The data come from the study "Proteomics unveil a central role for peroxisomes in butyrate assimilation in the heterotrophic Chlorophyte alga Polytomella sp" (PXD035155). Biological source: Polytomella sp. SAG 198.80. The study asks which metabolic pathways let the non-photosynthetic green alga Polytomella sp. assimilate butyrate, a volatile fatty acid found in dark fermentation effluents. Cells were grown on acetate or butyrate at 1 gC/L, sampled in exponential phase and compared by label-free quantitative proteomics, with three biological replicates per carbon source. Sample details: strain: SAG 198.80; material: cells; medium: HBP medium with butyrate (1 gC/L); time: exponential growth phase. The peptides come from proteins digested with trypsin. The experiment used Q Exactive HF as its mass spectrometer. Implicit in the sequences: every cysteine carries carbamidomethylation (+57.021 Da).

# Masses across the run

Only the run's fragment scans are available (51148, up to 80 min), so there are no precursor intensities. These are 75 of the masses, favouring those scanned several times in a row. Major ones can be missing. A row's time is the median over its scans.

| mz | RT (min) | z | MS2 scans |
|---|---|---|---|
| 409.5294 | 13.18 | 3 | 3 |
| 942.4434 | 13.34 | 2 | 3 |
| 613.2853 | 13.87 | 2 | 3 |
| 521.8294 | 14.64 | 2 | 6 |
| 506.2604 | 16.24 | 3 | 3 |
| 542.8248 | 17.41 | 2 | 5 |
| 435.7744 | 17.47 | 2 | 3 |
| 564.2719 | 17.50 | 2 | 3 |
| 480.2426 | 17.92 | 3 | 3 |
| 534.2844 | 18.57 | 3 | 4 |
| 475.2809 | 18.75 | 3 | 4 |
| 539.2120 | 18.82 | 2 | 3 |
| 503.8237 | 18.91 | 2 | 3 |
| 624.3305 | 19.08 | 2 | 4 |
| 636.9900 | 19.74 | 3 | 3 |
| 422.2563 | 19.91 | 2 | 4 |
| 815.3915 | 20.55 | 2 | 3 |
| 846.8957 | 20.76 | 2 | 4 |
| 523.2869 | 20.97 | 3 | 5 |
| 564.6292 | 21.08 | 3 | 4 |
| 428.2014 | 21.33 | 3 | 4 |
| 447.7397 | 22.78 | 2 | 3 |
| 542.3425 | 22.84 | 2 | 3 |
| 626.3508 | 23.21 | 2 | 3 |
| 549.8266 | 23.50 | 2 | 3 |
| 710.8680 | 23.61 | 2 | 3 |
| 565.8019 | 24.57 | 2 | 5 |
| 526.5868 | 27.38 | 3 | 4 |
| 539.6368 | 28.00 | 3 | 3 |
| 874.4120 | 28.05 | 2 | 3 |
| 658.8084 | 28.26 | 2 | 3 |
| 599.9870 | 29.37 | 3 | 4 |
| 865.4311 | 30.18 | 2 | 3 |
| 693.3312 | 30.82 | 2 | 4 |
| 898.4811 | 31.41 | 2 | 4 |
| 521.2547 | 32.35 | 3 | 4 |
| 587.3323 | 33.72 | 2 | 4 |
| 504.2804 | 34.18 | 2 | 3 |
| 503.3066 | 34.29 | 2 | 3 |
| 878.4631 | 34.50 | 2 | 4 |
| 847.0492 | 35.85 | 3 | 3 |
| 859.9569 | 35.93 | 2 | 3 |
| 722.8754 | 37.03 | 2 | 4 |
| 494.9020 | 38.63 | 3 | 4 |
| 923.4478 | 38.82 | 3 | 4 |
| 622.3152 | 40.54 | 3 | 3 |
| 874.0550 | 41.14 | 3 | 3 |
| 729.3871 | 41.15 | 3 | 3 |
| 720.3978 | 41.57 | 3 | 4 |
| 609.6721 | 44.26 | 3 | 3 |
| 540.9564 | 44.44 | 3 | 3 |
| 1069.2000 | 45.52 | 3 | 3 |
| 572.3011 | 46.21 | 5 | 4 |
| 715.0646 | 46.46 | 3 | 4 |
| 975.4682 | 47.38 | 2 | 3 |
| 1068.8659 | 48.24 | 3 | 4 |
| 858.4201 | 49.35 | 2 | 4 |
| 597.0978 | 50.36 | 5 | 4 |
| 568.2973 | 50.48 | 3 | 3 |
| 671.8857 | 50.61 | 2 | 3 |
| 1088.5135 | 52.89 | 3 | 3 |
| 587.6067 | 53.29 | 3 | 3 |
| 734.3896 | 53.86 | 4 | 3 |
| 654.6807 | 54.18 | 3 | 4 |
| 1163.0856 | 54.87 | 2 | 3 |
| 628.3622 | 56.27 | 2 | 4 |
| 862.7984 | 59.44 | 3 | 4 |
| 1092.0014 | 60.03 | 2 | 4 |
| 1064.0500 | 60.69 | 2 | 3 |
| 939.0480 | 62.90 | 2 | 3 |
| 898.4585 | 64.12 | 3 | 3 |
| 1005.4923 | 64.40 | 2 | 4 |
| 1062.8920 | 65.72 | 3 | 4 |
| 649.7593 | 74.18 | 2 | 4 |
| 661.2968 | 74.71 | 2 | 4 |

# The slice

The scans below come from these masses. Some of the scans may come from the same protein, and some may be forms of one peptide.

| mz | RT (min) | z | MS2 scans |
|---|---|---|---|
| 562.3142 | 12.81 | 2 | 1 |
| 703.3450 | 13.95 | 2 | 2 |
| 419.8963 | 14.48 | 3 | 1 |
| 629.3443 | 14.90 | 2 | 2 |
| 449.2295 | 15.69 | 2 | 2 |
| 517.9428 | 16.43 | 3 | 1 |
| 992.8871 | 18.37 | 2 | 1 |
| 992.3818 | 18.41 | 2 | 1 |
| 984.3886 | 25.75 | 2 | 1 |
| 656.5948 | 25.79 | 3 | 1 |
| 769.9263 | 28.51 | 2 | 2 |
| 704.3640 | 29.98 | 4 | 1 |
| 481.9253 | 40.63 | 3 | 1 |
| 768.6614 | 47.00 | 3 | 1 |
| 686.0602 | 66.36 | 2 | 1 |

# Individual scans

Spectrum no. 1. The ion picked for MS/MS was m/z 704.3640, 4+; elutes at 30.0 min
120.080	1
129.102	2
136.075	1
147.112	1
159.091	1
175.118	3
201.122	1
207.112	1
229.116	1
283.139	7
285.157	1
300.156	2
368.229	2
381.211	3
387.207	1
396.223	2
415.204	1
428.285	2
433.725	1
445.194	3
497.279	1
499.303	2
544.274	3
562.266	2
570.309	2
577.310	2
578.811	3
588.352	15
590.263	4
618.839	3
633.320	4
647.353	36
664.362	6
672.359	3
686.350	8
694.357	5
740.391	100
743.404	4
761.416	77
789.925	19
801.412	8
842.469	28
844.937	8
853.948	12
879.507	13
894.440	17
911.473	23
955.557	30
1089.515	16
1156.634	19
Best candidate: GVQASSHNLVDQVWGSNRPAPPSAALR, good
From: Uncharacterized protein (PPAR00522_LOCUS9741, A0A7S0YCZ1, Polytomella parva)
Peak identities: {"y1+": 175.118, "y9+": 879.507, "y12++": 618.839, "y13++": 647.353, "y14++": 740.391, "y15++": 789.925, "y16++": 853.948, "y17++": 911.473, "b3+": 285.157, "b9+": 894.440, "y5-H2O+": 499.303, "y16-H2O++": 844.937, "a2+": 129.102, "int GSNR": 415.204, "Imm-W": 159.091}

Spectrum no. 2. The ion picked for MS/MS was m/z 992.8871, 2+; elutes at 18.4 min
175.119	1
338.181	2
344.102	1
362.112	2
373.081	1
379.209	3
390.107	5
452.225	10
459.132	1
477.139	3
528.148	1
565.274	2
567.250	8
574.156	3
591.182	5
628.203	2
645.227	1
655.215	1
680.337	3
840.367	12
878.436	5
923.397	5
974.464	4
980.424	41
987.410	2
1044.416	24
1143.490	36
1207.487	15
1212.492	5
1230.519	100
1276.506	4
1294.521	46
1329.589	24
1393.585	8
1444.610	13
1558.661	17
Best candidate: NSCNDVSYGM(ox)CIDNYR at M+1, firm
From: Uncharacterized protein (PPAR00522_LOCUS1802, A0A7S0UKM7, Polytomella parva)
Peak identities: {"y1+": 175.119, "y2+": 338.181, "y3+": 452.225, "y4+": 567.250, "y5+": 680.337, "y6+": 840.367, "y7+": 987.410, "y8+": 1044.416, "y9+": 1207.487, "y10+": 1294.521, "y11+": 1393.585, "b3+": 362.112, "b5+": 591.182, "y8-CH4SO+": 980.424, "y9-CH4SO+": 1143.490, "y10-CH4SO+": 1230.519, "y10-H2O+": 1276.506, "y11-CH4SO+": 1329.589, "y12-CH4SO+": 1444.610, "y13-CH4SO+": 1558.661, "b3-H2O+": 344.102, "b4-NH3+": 459.132, "b5-NH3+": 574.156, "int CND": 390.107, "int SCND": 477.139}

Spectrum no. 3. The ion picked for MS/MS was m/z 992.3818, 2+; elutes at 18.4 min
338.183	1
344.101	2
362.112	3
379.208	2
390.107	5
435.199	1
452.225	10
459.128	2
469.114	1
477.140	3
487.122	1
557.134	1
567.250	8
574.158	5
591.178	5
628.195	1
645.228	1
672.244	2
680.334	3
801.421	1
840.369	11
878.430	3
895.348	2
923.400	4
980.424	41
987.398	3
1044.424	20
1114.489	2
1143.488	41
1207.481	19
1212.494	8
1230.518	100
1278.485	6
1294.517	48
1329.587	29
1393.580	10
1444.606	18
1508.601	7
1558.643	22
Best candidate: NSCNDVSYGM(ox)CIDNYR, firm
From: Uncharacterized protein (PPAR00522_LOCUS1802, A0A7S0UKM7, Polytomella parva)
Peak identities: {"y2+": 338.183, "y3+": 452.225, "y4+": 567.250, "y5+": 680.334, "y6+": 840.369, "y7+": 987.398, "y8+": 1044.424, "y9+": 1207.481, "y10+": 1294.517, "y11+": 1393.580, "y12+": 1508.601, "b3+": 362.112, "b5+": 591.178, "y3-NH3+": 435.199, "y7-CH4SO+": 923.400, "y8-CH4SO+": 980.424, "y9-CH4SO+": 1143.488, "y10-CH4SO+": 1230.518, "y11-CH4SO+": 1329.587, "y12-CH4SO+": 1444.606, "b3-H2O+": 344.101, "b4-NH3+": 459.128, "b5-NH3+": 574.158, "b6-H2O+": 672.244, "int CND": 390.107, "int SCND": 477.140}

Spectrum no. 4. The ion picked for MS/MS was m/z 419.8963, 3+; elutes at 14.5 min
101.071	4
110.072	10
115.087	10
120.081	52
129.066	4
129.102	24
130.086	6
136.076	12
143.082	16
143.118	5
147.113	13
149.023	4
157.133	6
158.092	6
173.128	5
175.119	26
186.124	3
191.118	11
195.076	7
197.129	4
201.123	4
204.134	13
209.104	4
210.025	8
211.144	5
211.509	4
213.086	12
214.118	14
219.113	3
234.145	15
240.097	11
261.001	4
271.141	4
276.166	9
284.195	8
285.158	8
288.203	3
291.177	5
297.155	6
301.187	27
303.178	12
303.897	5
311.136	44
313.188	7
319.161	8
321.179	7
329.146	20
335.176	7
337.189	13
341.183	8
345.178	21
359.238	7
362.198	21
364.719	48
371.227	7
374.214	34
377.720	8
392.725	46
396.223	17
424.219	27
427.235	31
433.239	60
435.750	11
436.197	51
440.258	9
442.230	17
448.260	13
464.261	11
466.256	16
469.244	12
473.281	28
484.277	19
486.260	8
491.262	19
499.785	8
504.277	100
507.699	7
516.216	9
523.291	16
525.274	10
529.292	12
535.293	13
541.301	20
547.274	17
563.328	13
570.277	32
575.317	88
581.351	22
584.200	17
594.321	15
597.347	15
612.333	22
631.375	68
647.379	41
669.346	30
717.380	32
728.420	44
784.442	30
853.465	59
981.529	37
Best candidate: EQALVAAAAAQSK, firm
From: MICOS complex subunit MIC60 (PPAR00522_LOCUS6704, A0A7S0URZ6, Polytomella parva)
Peak identities: {"y1+": 147.113, "y2+": 234.145, "y3+": 362.198, "y4+": 433.239, "y5+": 504.277, "y6+": 575.317, "y8+": 717.380, "b3+": 329.146, "b4+": 442.230, "b5+": 541.301, "b6+": 612.333, "y1-H2O+": 129.102, "y1-NH3+": 130.086, "y3-NH3+": 345.178, "y5-H2O+": 486.260, "b2-H2O+": 240.097, "b3-H2O+": 311.136, "b4-H2O+": 424.219, "b5-H2O+": 523.291, "b6-H2O+": 594.321, "int AAA": 214.118, "int AAQ": 271.141, "int ALV": 284.195, "int AAAA": 285.158, "int QAL": 313.188, "Imm-Q": 101.071}

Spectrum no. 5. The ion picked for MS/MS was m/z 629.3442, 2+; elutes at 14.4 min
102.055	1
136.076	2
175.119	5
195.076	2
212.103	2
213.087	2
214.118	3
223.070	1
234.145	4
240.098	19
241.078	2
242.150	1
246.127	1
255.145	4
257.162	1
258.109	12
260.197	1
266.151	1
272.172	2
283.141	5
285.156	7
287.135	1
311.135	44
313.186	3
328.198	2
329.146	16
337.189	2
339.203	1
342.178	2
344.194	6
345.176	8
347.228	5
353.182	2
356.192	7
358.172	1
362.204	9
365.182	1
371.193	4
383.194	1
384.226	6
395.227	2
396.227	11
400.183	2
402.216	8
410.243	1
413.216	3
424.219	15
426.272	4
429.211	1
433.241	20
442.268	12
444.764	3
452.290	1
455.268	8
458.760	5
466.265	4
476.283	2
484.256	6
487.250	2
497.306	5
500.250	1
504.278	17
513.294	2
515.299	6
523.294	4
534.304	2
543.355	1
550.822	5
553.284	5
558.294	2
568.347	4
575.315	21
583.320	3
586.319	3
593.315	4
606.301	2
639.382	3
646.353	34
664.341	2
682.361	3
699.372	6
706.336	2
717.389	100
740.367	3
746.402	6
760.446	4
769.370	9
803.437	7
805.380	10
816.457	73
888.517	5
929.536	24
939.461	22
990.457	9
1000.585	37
Same neutral mass as scan 4, in a different charge state and at about the same time. Shared peaks include that scan's b3+, y2+, y3+, y4+, y5+, y6+ and y8+.
Best candidate: EQALVAAAAAQSK, firm
From: MICOS complex subunit MIC60 (PPAR00522_LOCUS6704, A0A7S0URZ6, Polytomella parva)
Peak identities: {"y2+": 234.145, "y3+": 362.204, "y4+": 433.241, "y5+": 504.278, "y6+": 575.315, "y7+": 646.353, "y8+": 717.389, "y9+": 816.457, "y10+": 929.536, "y11+": 1000.585, "b2+": 258.109, "b3+": 329.146, "y3-H2O+": 344.194, "y3-NH3+": 345.176, "y5-NH3+": 487.250, "y6-NH3+": 558.294, "y8-H2O+": 699.372, "b2-H2O+": 240.098, "b3-H2O+": 311.135, "b4-H2O+": 424.219, "a1+": 102.055, "int AAA": 214.118, "int VAA": 242.150, "int AAAA": 285.156, "int AQS": 287.135, "int QAL": 313.186, "int AAAQ": 342.178, "int AAQS": 358.172}

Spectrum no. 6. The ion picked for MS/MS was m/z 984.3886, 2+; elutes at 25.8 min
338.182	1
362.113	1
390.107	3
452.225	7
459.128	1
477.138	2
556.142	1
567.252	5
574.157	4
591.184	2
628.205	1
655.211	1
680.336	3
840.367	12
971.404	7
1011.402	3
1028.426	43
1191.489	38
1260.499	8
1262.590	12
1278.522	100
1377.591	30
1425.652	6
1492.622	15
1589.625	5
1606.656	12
Relative to scan 3, the neutral mass is about 15.99 Da lighter. The peaks in common include scan 3's b3+, b5+, y2+, y3+, y4+, y5+ and y6+. Shifted by that mass: that scan's y7+ to 971.404, y8+ to 1028.426, y9+ to 1191.489, y10+ to 1278.522, y11+ to 1377.591.
Best candidate: NSCNDVSYGMCIDNYR, firm
From: Uncharacterized protein (PPAR00522_LOCUS1802, A0A7S0UKM7, Polytomella parva)
Peak identities: {"y2+": 338.182, "y3+": 452.225, "y4+": 567.252, "y5+": 680.336, "y6+": 840.367, "y7+": 971.404, "y8+": 1028.426, "y9+": 1191.489, "y10+": 1278.522, "y11+": 1377.591, "y12+": 1492.622, "y13+": 1606.656, "b3+": 362.113, "b5+": 591.184, "y8-NH3+": 1011.402, "y13-NH3+": 1589.625, "b4-NH3+": 459.128, "b5-NH3+": 574.157, "int CND": 390.107, "int SCND": 477.138}

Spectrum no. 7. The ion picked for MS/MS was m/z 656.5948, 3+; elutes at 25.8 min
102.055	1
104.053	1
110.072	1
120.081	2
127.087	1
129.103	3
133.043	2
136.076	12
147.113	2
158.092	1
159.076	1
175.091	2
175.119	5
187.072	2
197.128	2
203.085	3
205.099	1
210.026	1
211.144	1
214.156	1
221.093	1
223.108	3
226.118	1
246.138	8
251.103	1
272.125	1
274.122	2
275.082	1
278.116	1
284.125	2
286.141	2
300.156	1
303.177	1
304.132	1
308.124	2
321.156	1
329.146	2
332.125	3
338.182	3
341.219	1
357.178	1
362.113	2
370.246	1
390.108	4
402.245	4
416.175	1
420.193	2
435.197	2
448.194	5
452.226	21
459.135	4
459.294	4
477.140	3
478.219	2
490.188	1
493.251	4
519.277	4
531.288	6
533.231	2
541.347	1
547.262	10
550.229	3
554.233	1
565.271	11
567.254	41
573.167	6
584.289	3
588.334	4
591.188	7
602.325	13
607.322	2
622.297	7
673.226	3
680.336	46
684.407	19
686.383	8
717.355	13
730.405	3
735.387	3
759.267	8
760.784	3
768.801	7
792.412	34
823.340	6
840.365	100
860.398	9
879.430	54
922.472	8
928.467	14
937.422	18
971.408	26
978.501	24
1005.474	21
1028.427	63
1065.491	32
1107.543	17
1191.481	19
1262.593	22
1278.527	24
Same neutral mass as scan 6, in a different charge state and at about the same time. Shared peaks include that scan's y3+, y4+, y5+, y6+, y7+, y8+, y9+ and y10+.
Best candidate: NSCNDVSYGMCIDNYR, firm
From: Uncharacterized protein (PPAR00522_LOCUS1802, A0A7S0UKM7, Polytomella parva)
Peak identities: {"y1+": 175.119, "y2+": 338.182, "y3+": 452.226, "y4+": 567.254, "y5+": 680.336, "y6+": 840.365, "y7+": 971.408, "y8+": 1028.427, "y9+": 1191.481, "y10+": 1278.527, "b3+": 362.113, "b5+": 591.188, "y1-NH3+": 158.092, "y2-NH3+": 321.156, "y3-NH3+": 435.197, "y4-NH3+": 550.229, "y6-NH3+": 823.340, "b4-NH3+": 459.135, "b5-H2O+": 573.167, "b6-NH3+": 673.226, "b7-H2O+": 759.267, "int YG": 221.093, "int SY-CO": 223.108, "int SY": 251.103, "int CI": 274.122, "int CN": 275.082, "int NY": 278.116, "int SYG": 308.124, "int NDV": 329.146, "int CND": 390.108, "int NDVS": 416.175, "int SCND": 477.140, "Imm-M": 104.053, "Imm-C(cam)": 133.043, "Imm-Y": 136.076}

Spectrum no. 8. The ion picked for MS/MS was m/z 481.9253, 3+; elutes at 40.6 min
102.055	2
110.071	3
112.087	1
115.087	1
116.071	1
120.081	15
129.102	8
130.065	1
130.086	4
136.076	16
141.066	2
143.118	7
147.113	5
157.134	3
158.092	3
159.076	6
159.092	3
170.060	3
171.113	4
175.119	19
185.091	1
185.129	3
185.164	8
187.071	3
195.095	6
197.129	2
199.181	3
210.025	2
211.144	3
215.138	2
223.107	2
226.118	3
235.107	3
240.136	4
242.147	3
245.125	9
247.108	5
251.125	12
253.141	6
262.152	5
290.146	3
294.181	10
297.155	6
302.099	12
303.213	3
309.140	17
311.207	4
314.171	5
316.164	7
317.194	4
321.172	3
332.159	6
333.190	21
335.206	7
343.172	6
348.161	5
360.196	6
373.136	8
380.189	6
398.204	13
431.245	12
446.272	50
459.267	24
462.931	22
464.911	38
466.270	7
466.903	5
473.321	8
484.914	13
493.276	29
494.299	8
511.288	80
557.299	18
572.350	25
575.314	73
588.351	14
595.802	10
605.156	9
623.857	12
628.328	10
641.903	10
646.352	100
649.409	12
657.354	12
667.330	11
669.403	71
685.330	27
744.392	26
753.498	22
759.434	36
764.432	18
Best candidate: QIRDREAELASR, good
From: Uncharacterized protein (PPAR00522_LOCUS1502, A0A7S0UK99, Polytomella parva)
Peak identities: {"y1+": 175.119, "y2+": 262.152, "y3+": 333.190, "y4+": 446.272, "y5+": 575.314, "y6+": 646.352, "b2+": 242.147, "y1-NH3+": 158.092, "y2-NH3+": 245.125, "y3-NH3+": 316.164, "y5-H2O+": 557.299, "int AEL": 314.171, "Imm-E": 102.055, "Imm-R-NH3": 112.087}

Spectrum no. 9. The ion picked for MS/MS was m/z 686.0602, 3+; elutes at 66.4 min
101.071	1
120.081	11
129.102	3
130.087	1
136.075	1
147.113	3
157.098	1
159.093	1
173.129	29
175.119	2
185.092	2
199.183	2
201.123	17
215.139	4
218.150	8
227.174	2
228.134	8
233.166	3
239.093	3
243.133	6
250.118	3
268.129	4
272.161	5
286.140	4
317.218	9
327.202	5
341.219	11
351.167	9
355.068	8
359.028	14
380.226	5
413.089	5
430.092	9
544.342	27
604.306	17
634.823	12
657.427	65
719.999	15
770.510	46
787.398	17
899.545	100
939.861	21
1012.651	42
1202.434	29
Best candidate: unidentified

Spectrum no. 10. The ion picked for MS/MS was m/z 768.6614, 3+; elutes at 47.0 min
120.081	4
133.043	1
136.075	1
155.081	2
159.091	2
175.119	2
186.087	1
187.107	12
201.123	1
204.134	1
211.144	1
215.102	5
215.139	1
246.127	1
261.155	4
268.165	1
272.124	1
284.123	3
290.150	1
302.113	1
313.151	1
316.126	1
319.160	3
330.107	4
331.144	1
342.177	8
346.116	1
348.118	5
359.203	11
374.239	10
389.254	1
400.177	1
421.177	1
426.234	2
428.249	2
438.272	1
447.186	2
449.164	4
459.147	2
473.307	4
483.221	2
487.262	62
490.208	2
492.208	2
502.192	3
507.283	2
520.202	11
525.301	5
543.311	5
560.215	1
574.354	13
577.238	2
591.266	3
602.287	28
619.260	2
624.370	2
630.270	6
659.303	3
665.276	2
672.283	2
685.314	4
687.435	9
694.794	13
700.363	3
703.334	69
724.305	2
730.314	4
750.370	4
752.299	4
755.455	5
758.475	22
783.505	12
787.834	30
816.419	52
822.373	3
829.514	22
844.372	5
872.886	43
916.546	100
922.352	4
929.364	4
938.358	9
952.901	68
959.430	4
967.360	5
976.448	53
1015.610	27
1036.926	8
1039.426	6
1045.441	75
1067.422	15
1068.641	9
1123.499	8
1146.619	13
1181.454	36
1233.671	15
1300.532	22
Best candidate: DVGQCGLWENFCLTDGAPSR, carrying a sodium ion in place of a proton (+21.982 Da) at an undetermined site, good
From: Uncharacterized protein (PPAR00522_LOCUS1802, A0A7S0UKM7, Polytomella parva)
Peak identities: {"y1+": 175.119, "y3+": 359.203, "y5+": 487.262, "y6+": 602.287, "y7+": 703.334, "y8+": 816.419, "y9+": 976.448, "y12++": 694.794, "y13++": 787.834, "y14++": 844.372, "y15++": 872.886, "y16++": 952.901, "y18++": 1045.441, "b2+": 215.102, "b3+": 272.124, "b4+": 400.177, "b5+": 560.215, "b7+": 730.314, "b9+": 1067.422, "b10+": 1181.454, "y3-NH3+": 342.177, "y7-H2O+": 685.314, "y9-NH3+": 959.430, "y18-NH3++": 1036.926, "a2+": 187.107, "a9+": 1039.426, "int GQ": 186.087, "int LT": 215.139, "int GAPS": 313.151, "int CGL": 331.144, "int GQC": 346.116, "Imm-F": 120.081, "Imm-C(cam)": 133.043, "Imm-W": 159.091}

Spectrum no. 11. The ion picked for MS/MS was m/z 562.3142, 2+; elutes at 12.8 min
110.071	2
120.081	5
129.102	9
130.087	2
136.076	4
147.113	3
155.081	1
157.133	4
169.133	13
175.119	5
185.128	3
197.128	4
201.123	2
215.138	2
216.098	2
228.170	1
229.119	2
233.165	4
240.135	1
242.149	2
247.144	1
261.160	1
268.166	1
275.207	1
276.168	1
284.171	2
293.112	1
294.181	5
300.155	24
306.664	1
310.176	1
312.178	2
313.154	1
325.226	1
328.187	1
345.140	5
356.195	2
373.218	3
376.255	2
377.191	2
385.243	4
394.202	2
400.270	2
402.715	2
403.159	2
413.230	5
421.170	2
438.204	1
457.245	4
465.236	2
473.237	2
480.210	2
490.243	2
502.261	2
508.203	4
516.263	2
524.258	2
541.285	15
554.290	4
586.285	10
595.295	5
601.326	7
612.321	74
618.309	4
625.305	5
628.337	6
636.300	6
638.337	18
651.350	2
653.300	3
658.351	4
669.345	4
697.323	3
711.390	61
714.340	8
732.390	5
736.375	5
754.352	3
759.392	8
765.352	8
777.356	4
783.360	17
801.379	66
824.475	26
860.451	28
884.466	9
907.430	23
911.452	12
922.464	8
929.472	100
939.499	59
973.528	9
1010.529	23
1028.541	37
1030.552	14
Best candidate: LADLVAQTHR, firm
From: MICOS complex subunit MIC60 (PPAR00522_LOCUS6704, A0A7S0URZ6, Polytomella parva)
Peak identities: {"y1+": 175.119, "y2+": 312.178, "y3+": 413.230, "y4+": 541.285, "y5+": 612.321, "y5++": 306.664, "y6++": 356.195, "y7+": 824.475, "y8+": 939.499, "y9+": 1010.529, "b2+": 185.128, "b3+": 300.155, "y4-NH3+": 524.258, "y5-NH3+": 595.295, "y8-NH3+": 922.464, "a2+": 157.133, "int DLV": 328.187, "Imm-H": 110.071}

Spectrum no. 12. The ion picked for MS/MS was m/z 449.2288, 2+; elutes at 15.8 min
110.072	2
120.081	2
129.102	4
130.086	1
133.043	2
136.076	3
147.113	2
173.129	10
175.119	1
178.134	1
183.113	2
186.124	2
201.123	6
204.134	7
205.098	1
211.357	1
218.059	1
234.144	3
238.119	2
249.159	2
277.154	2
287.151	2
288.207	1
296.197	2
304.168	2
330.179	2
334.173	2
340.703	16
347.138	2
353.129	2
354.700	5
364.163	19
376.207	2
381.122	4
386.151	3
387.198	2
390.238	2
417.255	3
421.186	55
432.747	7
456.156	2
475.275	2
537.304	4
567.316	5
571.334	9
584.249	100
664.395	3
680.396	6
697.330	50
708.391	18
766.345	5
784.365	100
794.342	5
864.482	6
Best candidate: ISLYGCGK, firm
From: Uncharacterized protein (PPAR00522_LOCUS1802, A0A7S0UKM7, Polytomella parva)
Peak identities: {"y1+": 147.113, "y2+": 204.134, "y3+": 364.163, "y4+": 421.186, "y5+": 584.249, "y6+": 697.330, "y7+": 784.365, "b2+": 201.123, "y1-H2O+": 129.102, "y1-NH3+": 130.086, "y2-H2O+": 186.124, "y3-NH3+": 347.138, "b2-H2O+": 183.113, "b3-H2O+": 296.197, "a2+": 173.129, "int GC": 218.059, "int LY-CO": 249.159, "int LY": 277.154, "int LYG": 334.173, "int YGC": 381.122, "Imm-C(cam)": 133.043, "Imm-Y": 136.076}

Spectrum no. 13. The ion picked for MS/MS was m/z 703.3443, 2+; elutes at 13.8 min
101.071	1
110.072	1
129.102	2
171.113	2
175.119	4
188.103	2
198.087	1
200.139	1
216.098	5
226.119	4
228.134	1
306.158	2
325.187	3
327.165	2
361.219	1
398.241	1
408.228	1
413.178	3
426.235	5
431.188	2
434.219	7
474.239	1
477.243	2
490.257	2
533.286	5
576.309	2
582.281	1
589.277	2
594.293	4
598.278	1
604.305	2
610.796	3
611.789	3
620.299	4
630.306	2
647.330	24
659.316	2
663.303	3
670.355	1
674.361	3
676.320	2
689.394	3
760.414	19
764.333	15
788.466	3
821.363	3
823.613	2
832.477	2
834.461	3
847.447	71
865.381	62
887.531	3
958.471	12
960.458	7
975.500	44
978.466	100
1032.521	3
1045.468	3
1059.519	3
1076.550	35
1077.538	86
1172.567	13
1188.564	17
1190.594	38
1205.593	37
Best candidate: unidentified
Some peaks fit a peptide that may have been co-isolated: DSKLDKGQVHDVVLVGGSTR, 3+, precursor 704.05. Ions: y1+ 175.119, y5+ 477.243, y6+ 576.309, y7+ 689.394, y8+ 788.466, y9+ 887.531

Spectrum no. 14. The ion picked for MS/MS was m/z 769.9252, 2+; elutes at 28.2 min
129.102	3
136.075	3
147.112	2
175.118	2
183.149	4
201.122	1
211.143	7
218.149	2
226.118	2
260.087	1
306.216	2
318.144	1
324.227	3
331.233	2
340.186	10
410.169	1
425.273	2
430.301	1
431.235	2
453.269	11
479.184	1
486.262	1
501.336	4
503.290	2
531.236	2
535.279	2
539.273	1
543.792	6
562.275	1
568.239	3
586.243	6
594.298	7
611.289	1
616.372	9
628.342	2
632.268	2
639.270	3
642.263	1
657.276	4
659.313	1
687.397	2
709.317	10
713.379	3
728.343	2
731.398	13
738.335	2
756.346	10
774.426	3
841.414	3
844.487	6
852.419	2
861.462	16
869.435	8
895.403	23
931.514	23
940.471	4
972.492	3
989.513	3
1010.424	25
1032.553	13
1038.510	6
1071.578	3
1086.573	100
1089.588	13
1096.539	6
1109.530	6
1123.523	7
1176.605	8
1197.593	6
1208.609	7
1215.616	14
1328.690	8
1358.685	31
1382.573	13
Best candidate: LPLEPQSSADAVLAK, firm
From: Beta-adaptin appendage C-terminal subdomain domain-containing protein (PPAR00522_LOCUS5183, A0A7S0UQH9, Polytomella parva)
Peak identities: {"y1+": 147.112, "y2+": 218.149, "y3+": 331.233, "y4+": 430.301, "y5+": 501.336, "y6+": 616.372, "y7+": 687.397, "y8+": 774.426, "y9+": 861.462, "y9++": 431.235, "y10+": 989.513, "y11+": 1086.573, "y11++": 543.792, "y12+": 1215.616, "y13+": 1328.690, "y14++": 713.379, "b2+": 211.143, "b3+": 324.227, "b4+": 453.269, "b10+": 1038.510, "b11+": 1109.530, "b12+": 1208.609, "y1-H2O+": 129.102, "y2-NH3+": 201.122, "y10-NH3+": 972.492, "y10-H2O++": 486.262, "y11-NH3++": 535.279, "y12-H2O+": 1197.593, "b3-H2O+": 306.216, "a2+": 183.149, "a4+": 425.273, "int PQ": 226.118, "int PLE": 340.186, "int PQSSAD": 586.243}

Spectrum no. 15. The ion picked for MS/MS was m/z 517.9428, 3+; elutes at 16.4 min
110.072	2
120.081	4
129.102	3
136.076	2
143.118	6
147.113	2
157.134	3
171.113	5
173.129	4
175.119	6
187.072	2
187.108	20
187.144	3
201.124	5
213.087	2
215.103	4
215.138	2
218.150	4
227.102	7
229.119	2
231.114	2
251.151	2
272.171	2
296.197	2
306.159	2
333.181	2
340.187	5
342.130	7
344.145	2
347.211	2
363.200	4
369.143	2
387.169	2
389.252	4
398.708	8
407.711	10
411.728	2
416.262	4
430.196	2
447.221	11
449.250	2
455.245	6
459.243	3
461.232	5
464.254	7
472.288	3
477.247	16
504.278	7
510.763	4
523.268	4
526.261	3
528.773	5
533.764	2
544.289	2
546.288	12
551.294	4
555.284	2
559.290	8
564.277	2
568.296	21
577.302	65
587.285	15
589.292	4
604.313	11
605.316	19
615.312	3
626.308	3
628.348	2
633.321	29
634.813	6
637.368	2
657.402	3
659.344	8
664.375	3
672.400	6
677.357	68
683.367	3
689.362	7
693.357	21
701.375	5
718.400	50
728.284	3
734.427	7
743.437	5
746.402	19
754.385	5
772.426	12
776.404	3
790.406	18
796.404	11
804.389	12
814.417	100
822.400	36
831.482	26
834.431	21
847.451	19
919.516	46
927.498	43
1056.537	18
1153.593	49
Best candidate: VAIDPELHTVNSTR, firm
From: Uncharacterized protein (PPAR00522_LOCUS9741, A0A7S0YCZ1, Polytomella parva)
Peak identities: {"y1+": 175.119, "y3+": 363.200, "y4+": 477.247, "y6+": 677.357, "y7+": 814.417, "y7++": 407.711, "y8+": 927.498, "y8++": 464.254, "y9+": 1056.537, "y9++": 528.773, "y10+": 1153.593, "y10++": 577.302, "y11++": 634.813, "b2+": 171.113, "b13++": 689.362, "y5-NH3+": 559.290, "y6-H2O+": 659.344, "y7-H2O+": 796.404, "y7-H2O++": 398.708, "y8-H2O++": 455.245, "y10-H2O++": 568.296, "y11-NH3++": 626.308, "a2+": 143.118, "int TV-CO": 173.129, "int TV": 201.124, "int DP": 213.087, "int PE": 227.102, "int ID": 229.119, "int LH": 251.151, "int PEL": 340.187, "int DPE": 342.130, "Imm-H": 110.072}
Further peaks fit a co-eluting peptide: DVEFVNDAK, 2+, precursor 518.75. Ions: y1+ 147.113, b2+ 215.103, y2+ 218.150, b3+ 344.145, y4+ 447.221, y5+ 546.288, y6+ 693.357, y7+ 822.400

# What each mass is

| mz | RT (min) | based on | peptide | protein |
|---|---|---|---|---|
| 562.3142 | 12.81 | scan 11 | LADLVAQTHR | MICOS complex subunit MIC60 (A0A7S0URZ6) |
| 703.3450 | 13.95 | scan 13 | unknown | - |
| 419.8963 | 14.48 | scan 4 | EQALVAAAAAQSK | MICOS complex subunit MIC60 (A0A7S0URZ6) |
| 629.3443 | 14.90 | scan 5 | EQALVAAAAAQSK | MICOS complex subunit MIC60 (A0A7S0URZ6) |
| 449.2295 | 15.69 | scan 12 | ISLYGCGK | Uncharacterized protein (A0A7S0UKM7) |
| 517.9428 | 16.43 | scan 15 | VAIDPELHTVNSTR | Uncharacterized protein (A0A7S0YCZ1) |
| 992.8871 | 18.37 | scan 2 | NSCNDVSYGM(ox)CIDNYR at M+1 | Uncharacterized protein (A0A7S0UKM7) |
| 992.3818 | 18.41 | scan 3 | NSCNDVSYGM(ox)CIDNYR | Uncharacterized protein (A0A7S0UKM7) |
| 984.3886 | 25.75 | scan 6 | NSCNDVSYGMCIDNYR | Uncharacterized protein (A0A7S0UKM7) |
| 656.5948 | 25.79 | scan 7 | NSCNDVSYGMCIDNYR | Uncharacterized protein (A0A7S0UKM7) |
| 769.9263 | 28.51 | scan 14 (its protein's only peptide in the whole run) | LPLEPQSSADAVLAK | Beta-adaptin appendage C-terminal subdomain domain-containing protein (A0A7S0UQH9) (rests on one peptide) |
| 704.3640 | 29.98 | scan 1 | GVQASSHNLVDQVWGSNRPAPPSAALR | Uncharacterized protein (A0A7S0YCZ1) |
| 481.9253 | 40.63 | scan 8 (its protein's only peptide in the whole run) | QIRDREAELASR | Uncharacterized protein (A0A7S0UK99) (rests on one peptide) |
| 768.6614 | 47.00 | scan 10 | DVGQCGLWENFCLTDGAPSR + a sodium ion in place of a proton (+21.982 Da) (site open) | Uncharacterized protein (A0A7S0UKM7) |
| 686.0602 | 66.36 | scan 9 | unknown | - |

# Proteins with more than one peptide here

- Scans 1 and 15: 2 peptides of Uncharacterized protein (PPAR00522_LOCUS9741, A0A7S0YCZ1, Polytomella parva). These scans cover residues 17-30 and 52-78 of its 120 residues.
- Scans 2, 3, 6, 7, 10 and 12: 3 peptides of Uncharacterized protein (PPAR00522_LOCUS1802, A0A7S0UKM7, Polytomella parva). These scans cover residues 112-127, 158-165 and 186-205 of its 347 residues.
- Scans 4, 5 and 11: 2 peptides of MICOS complex subunit MIC60 (PPAR00522_LOCUS6704, A0A7S0URZ6, Polytomella parva). These scans cover residues 66-78 and 122-131 of its 171 residues.